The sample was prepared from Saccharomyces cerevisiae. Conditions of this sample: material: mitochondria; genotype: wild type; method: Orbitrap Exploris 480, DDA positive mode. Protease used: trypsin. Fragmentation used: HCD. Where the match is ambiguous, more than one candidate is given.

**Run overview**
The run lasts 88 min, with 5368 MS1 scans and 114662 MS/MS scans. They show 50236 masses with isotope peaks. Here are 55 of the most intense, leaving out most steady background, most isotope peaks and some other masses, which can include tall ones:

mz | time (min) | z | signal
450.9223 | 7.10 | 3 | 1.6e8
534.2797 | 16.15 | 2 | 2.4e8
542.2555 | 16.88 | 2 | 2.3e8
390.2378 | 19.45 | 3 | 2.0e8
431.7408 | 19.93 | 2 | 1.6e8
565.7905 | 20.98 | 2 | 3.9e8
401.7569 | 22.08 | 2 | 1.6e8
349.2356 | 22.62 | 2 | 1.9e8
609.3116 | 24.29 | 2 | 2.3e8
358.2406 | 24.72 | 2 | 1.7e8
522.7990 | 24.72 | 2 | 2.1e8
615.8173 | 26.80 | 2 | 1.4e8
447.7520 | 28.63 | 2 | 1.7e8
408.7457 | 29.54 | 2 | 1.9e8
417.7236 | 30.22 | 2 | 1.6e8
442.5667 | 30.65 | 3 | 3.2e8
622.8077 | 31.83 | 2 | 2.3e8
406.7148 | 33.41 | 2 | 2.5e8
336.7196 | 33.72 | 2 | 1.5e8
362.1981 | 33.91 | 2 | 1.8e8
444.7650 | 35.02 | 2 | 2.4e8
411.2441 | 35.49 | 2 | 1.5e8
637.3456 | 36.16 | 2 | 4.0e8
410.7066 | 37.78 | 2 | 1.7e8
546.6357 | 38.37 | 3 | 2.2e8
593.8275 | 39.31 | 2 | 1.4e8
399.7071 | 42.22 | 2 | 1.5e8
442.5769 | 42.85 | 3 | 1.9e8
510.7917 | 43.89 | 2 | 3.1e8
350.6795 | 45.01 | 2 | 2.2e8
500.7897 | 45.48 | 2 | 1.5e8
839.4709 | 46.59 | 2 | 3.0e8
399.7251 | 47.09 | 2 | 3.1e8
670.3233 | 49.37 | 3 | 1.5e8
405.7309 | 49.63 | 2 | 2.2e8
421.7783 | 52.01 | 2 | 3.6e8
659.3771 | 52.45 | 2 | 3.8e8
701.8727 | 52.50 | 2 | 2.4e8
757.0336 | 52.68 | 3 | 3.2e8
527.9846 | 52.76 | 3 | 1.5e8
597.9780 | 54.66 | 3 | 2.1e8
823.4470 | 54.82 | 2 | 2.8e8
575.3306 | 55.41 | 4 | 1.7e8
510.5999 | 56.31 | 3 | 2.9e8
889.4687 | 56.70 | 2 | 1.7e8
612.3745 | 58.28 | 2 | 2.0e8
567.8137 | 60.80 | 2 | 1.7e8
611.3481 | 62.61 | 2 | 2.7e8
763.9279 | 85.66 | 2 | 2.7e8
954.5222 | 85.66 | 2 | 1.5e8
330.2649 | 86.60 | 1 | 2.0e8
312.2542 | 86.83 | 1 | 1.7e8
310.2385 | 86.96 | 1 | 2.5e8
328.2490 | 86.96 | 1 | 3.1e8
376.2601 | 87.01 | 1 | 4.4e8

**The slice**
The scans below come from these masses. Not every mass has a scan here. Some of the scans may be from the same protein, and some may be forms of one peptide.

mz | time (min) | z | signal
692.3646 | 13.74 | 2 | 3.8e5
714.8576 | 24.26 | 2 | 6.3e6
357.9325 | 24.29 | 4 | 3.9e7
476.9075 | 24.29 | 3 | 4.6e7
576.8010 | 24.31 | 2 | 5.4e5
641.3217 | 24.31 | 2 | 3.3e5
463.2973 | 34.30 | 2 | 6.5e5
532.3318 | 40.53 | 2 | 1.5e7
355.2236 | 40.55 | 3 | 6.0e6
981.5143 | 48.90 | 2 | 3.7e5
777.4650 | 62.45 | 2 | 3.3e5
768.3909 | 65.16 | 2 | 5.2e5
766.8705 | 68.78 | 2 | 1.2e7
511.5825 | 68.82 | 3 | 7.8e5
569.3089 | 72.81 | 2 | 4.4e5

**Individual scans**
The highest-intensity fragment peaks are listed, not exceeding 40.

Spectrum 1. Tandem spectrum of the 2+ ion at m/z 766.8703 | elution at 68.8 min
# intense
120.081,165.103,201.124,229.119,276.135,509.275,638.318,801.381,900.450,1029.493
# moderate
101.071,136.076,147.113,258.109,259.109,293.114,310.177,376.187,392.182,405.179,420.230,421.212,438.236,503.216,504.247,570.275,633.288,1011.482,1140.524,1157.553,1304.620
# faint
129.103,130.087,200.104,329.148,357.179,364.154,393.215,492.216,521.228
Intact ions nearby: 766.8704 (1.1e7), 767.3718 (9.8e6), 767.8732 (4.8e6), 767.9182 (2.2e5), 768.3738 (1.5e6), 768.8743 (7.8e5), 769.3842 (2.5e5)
Peaks accounted for: y1 (147.11) | y2 (310.18) | y3 (438.24) | y4 (509.28) | y5 (638.32) | y6 (801.38) | y7 (900.45) | y8 (1029.49) | y9 (1157.55) | y10 (1304.62) | b2 (229.12) | b3 (376.19) | b4 (504.25) | b5 (633.29) | y1-H2O (129.10) | y1-NH3 (130.09) | y3-NH3 (421.21) | y8-H2O (1011.48) | y9-NH3 (1140.52) | y9-H2O++ (570.28) | a2 (201.12) | int(AQ) (200.10) | int(QE) (258.11) | int(FQ) (276.14) | int(YE) (293.11) | int(EAQ) (329.15) | int(QEV) (357.18) | int(YEA) (364.15) | int(EVY) (392.18) | int(FQE) (405.18) | int(EVYE) (521.23) | imm Q (101.07) | imm F (120.08) | imm Y (136.08)
Putative peptide: DIFQEVYEAQYK
Confidence in the match: near certain, 99%

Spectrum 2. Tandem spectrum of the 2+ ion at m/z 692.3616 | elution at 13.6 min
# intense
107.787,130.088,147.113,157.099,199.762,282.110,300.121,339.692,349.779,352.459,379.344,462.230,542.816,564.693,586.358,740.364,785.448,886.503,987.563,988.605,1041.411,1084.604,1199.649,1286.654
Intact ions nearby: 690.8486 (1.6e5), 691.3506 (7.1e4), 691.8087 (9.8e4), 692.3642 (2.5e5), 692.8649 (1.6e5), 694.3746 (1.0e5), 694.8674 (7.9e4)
Peaks accounted for: y1 (147.11) | y5 (586.36) | y7 (785.45) | y8 (886.50) | y9 (987.56) | y10 (1084.60) | y11 (1199.65) | y12 (1286.65) | b3 (300.12) | y1-NH3 (130.09) | b3-H2O (282.11) | a2 (157.10)
Putative peptide: PSDPTTAQPQTLK
Confidence in the match: near certain, 99%

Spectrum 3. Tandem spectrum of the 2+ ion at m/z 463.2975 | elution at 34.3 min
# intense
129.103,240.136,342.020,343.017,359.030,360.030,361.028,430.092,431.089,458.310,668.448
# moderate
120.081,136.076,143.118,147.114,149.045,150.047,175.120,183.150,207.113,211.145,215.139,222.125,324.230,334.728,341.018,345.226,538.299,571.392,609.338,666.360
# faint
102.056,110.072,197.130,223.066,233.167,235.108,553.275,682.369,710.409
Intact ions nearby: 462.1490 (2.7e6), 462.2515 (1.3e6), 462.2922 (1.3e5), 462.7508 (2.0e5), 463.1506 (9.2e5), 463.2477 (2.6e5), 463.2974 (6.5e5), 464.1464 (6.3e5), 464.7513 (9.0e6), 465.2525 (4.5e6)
Peaks accounted for: y1 (175.12) | y3 (345.23) | y4 (458.31) | y5 (571.39) | y6 (668.45) | y6++ (334.73) | b2-H2O (240.14) | a1 (102.06) | int(PII) (324.23)
Putative peptide: EKPIIIGR
Confidence in the match: near certain, 99%

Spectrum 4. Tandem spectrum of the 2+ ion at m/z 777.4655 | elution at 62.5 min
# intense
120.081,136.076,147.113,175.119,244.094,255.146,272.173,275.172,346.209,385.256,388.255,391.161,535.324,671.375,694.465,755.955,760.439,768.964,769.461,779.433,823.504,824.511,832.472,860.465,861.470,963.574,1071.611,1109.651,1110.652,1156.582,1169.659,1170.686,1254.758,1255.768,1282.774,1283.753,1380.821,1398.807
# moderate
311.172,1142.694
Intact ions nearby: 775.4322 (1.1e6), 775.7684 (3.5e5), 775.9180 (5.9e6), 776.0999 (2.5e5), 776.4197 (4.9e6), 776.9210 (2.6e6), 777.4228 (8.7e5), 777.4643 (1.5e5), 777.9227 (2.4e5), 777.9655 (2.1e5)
Peaks accounted for: y1 (175.12) | y2 (272.17) | y3 (385.26) | y6 (694.47) | y7 (823.50) | b8 (860.47) | b11 (1169.66) | y2-NH3 (255.15) | y9-NH3 (1109.65) | b4-H2O (311.17) | a8 (832.47) | imm F (120.08)
Putative peptide: LGGTVFREPIVIPR
Confidence in the match: very likely, 90%

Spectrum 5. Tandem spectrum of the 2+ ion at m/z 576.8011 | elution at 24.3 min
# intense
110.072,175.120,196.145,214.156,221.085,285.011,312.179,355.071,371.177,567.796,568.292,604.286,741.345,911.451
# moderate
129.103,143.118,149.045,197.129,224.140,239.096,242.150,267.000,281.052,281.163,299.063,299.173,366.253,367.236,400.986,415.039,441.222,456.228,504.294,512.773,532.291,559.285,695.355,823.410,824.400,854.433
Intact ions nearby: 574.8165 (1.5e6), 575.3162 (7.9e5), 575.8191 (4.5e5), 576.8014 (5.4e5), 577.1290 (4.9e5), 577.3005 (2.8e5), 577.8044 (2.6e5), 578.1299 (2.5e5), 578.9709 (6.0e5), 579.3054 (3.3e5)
Peaks accounted for: y1 (175.12) | y2 (312.18) | y3 (441.22) | y4 (604.29) | y5 (741.35) | y5++ (371.18) | y6 (854.43) | y7 (911.45) | y7++ (456.23) | y8++ (512.77) | b2 (242.15) | b3 (299.17) | b2-H2O (224.14) | b3-H2O (281.16) | b5-NH3 (532.29) | b6-NH3 (695.36) | b7-H2O (823.41) | b7-NH3 (824.40) | a2 (214.16) | precursor-H2O++ (567.80) | precursor-NH3++ (568.29) | imm H (110.07)
Putative peptide: QLGIHYEHR
Confidence in the match: near certain, 99%

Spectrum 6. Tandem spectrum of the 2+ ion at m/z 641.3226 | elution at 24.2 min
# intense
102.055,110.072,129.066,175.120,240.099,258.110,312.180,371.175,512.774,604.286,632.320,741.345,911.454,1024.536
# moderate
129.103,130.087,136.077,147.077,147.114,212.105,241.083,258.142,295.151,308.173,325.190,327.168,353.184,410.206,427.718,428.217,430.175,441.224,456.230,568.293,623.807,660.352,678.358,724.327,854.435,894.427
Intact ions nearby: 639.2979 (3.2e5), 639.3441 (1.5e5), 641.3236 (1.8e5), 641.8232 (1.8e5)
Relative to scan 5, the neutral mass is about 129.04 Da heavier. The two peak together, so the shorter may have broken off the longer in the ion source. The peaks in common include that scan's y3, y4, y5, y5++, y6, y7, y7++ and y8++. Moved by the same mass: that scan's b3 to 428.22 (b4 here).
Peaks accounted for: y1 (175.12) | y2 (312.18) | y3 (441.22) | y4 (604.29) | y5 (741.35) | y5++ (371.18) | y6 (854.44) | y6++ (427.72) | y7 (911.45) | y7++ (456.23) | y8 (1024.54) | y8++ (512.77) | b2 (258.11) | b4 (428.22) | b6 (678.36) | y2-NH3 (295.15) | y5-NH3 (724.33) | y7-NH3 (894.43) | y9-NH3++ (568.29) | b2-H2O (240.10) | b2-NH3 (241.08) | b3-H2O (353.18) | b4-H2O (410.21) | b6-H2O (660.35) | a1 (102.06) | precursor-H2O++ (632.32) | int(GIH) (308.17) | int(HYE) (430.18) | imm H (110.07) | imm Y (136.08)
Putative peptide: EQLGIHYEHR
Confidence in the match: near certain, 99%

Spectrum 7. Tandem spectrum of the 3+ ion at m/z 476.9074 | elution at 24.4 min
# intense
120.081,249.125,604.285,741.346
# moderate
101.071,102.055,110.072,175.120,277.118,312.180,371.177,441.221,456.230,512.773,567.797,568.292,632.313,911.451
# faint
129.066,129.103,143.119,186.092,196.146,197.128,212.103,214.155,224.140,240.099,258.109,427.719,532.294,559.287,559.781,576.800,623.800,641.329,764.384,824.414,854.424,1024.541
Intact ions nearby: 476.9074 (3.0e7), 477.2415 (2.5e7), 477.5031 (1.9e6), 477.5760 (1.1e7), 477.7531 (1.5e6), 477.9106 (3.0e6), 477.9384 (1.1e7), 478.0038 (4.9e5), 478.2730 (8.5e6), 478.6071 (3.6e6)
Relative to scan 6, this peptide measures about 147.07 Da heavier. The two peak together, so the shorter may have broken off the longer in the ion source. The peaks in common include that scan's y5, y5++, y6, y6++, y7, y7++, y8 and y8++.
Peaks accounted for: y1 (175.12) | y2 (312.18) | y3 (441.22) | y4 (604.29) | y5 (741.35) | y5++ (371.18) | y6 (854.42) | y6++ (427.72) | y7 (911.45) | y7++ (456.23) | y8 (1024.54) | y8++ (512.77) | y9++ (576.80) | y10++ (641.33) | b2 (277.12) | y9-H2O++ (567.80) | y9-NH3++ (568.29) | y10-H2O++ (632.31) | a2 (249.13) | int(EQ-H2O) (240.10) | int(EQ) (258.11) | imm Q (101.07) | imm E (102.06) | imm H (110.07) | imm F (120.08)
Putative peptide: FEQLGIHYEHR
Confidence in the match: near certain, 99%

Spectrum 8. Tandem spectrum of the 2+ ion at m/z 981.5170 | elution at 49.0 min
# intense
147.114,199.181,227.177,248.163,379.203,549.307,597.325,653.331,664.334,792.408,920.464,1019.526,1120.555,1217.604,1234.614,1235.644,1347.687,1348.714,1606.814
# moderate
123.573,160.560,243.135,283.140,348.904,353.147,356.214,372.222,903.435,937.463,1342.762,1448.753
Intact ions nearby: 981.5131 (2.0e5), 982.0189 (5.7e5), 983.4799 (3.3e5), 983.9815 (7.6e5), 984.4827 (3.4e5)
Peaks accounted for: y1 (147.11) | y2 (248.16) | y3 (379.20) | y5 (549.31) | y6 (664.33) | y8 (920.46) | y9 (1019.53) | y10 (1120.56) | y11 (1234.61) | y12 (1347.69) | y13 (1448.75) | y15 (1606.81) | b2 (227.18) | b3 (356.21) | y8-NH3 (903.44) | y11-NH3 (1217.60) | b6-H2O (597.33) | a2 (199.18) | int(LE) (243.14)
Putative peptide: ILESATLNTVQQDGIMTK
Confidence in the match: near certain, 99%

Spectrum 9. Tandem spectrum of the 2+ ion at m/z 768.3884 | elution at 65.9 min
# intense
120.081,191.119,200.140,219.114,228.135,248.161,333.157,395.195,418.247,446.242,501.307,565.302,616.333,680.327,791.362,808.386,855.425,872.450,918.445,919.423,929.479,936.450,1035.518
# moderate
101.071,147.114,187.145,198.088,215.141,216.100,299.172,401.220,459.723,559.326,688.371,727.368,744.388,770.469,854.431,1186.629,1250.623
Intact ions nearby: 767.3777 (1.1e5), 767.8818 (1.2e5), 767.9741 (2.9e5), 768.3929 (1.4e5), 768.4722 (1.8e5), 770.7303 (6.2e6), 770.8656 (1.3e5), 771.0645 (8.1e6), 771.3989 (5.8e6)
Peaks accounted for: y1 (147.11) | y2 (248.16) | y3 (395.20) | y5 (565.30) | y6 (680.33) | y7 (808.39) | y8 (936.45) | y9 (1035.52) | y11 (1250.62) | y5-CH4SO (501.31) | y6-CH4SO (616.33) | y7-CH4SO (744.39) | y7-NH3 (791.36) | y8-CH4SO (872.45) | y8-H2O (918.45) | y8-NH3 (919.42) | y8-H2O++ (459.72) | imm Q (101.07)
Putative peptide: ATLNTVQQDGIM[+15.9949]TK
Confidence in the match: very likely, 90%

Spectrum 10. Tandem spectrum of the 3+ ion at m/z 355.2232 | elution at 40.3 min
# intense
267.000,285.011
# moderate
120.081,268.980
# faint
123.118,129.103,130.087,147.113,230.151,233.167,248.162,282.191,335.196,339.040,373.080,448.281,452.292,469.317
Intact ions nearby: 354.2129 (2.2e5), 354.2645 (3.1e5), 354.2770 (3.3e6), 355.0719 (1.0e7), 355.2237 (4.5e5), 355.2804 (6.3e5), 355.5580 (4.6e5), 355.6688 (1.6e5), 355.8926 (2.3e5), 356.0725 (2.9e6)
Peaks accounted for: y1 (147.11) | y2 (248.16) | y3 (335.20) | y4 (448.28) | b4 (469.32) | y1-H2O (129.10) | y1-NH3 (130.09) | y2-H2O (230.15) | b4-NH3 (452.29) | imm F (120.08)
Putative peptide: KLNLFLSTK
Confidence in the match: near certain, 99%

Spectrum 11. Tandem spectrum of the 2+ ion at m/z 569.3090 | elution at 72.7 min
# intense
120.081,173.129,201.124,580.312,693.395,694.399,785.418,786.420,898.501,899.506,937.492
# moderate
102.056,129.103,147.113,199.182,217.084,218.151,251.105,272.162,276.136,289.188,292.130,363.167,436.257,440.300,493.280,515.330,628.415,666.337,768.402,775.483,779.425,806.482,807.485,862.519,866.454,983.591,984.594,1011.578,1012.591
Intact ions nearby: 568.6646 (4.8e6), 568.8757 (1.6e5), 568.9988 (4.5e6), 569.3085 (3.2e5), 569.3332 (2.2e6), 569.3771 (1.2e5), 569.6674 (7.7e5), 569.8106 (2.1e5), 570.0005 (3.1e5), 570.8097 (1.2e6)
Peaks accounted for: y5 (666.34) | y6 (779.43) | y7 (866.45) | y8 (937.49) | b2 (201.12) | b3 (272.16) | a2 (173.13) | imm F (120.08)
Putative peptide: SIASIFAWSR
Confidence in the match: likely, 80%

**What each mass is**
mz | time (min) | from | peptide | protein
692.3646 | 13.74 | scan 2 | PSDPTTAQPQTLK | IDP1
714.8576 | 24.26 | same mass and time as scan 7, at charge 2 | FEQLGIHYEHR | IDP1
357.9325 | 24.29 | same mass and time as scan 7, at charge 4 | FEQLGIHYEHR | IDP1
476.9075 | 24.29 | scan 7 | FEQLGIHYEHR | IDP1
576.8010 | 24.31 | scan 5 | QLGIHYEHR | IDP1
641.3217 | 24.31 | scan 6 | EQLGIHYEHR | IDP1
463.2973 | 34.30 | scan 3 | EKPIIIGR | IDP1 (or a close relative)
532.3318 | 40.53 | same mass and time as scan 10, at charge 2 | KLNLFLSTK | IDP1
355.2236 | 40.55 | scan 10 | KLNLFLSTK | IDP1
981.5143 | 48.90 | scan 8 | ILESATLNTVQQDGIMTK | IDP1
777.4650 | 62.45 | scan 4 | LGGTVFREPIVIPR | IDP1
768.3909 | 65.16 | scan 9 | ATLNTVQQDGIM[+15.9949]TK | IDP1
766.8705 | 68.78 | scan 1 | DIFQEVYEAQYK | IDP1
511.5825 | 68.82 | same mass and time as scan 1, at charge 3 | DIFQEVYEAQYK | IDP1
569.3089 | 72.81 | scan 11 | SIASIFAWSR (uncertain) | IDP1, if the peptide is right

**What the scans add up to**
- Scans 1, 2, 3, 4, 5, 6, 7, 8, 9 and 10: 10 peptides of Isocitrate dehydrogenase [NADP], mitochondrial (IDP1, P21954). These scans cover residues 119-132, 141-148, 174-186, 221-229, 242-253, 256-266 and 375-392 of its 428 residues. 1 of the peptides could also come from a close relative. Scan 11 may belong here too.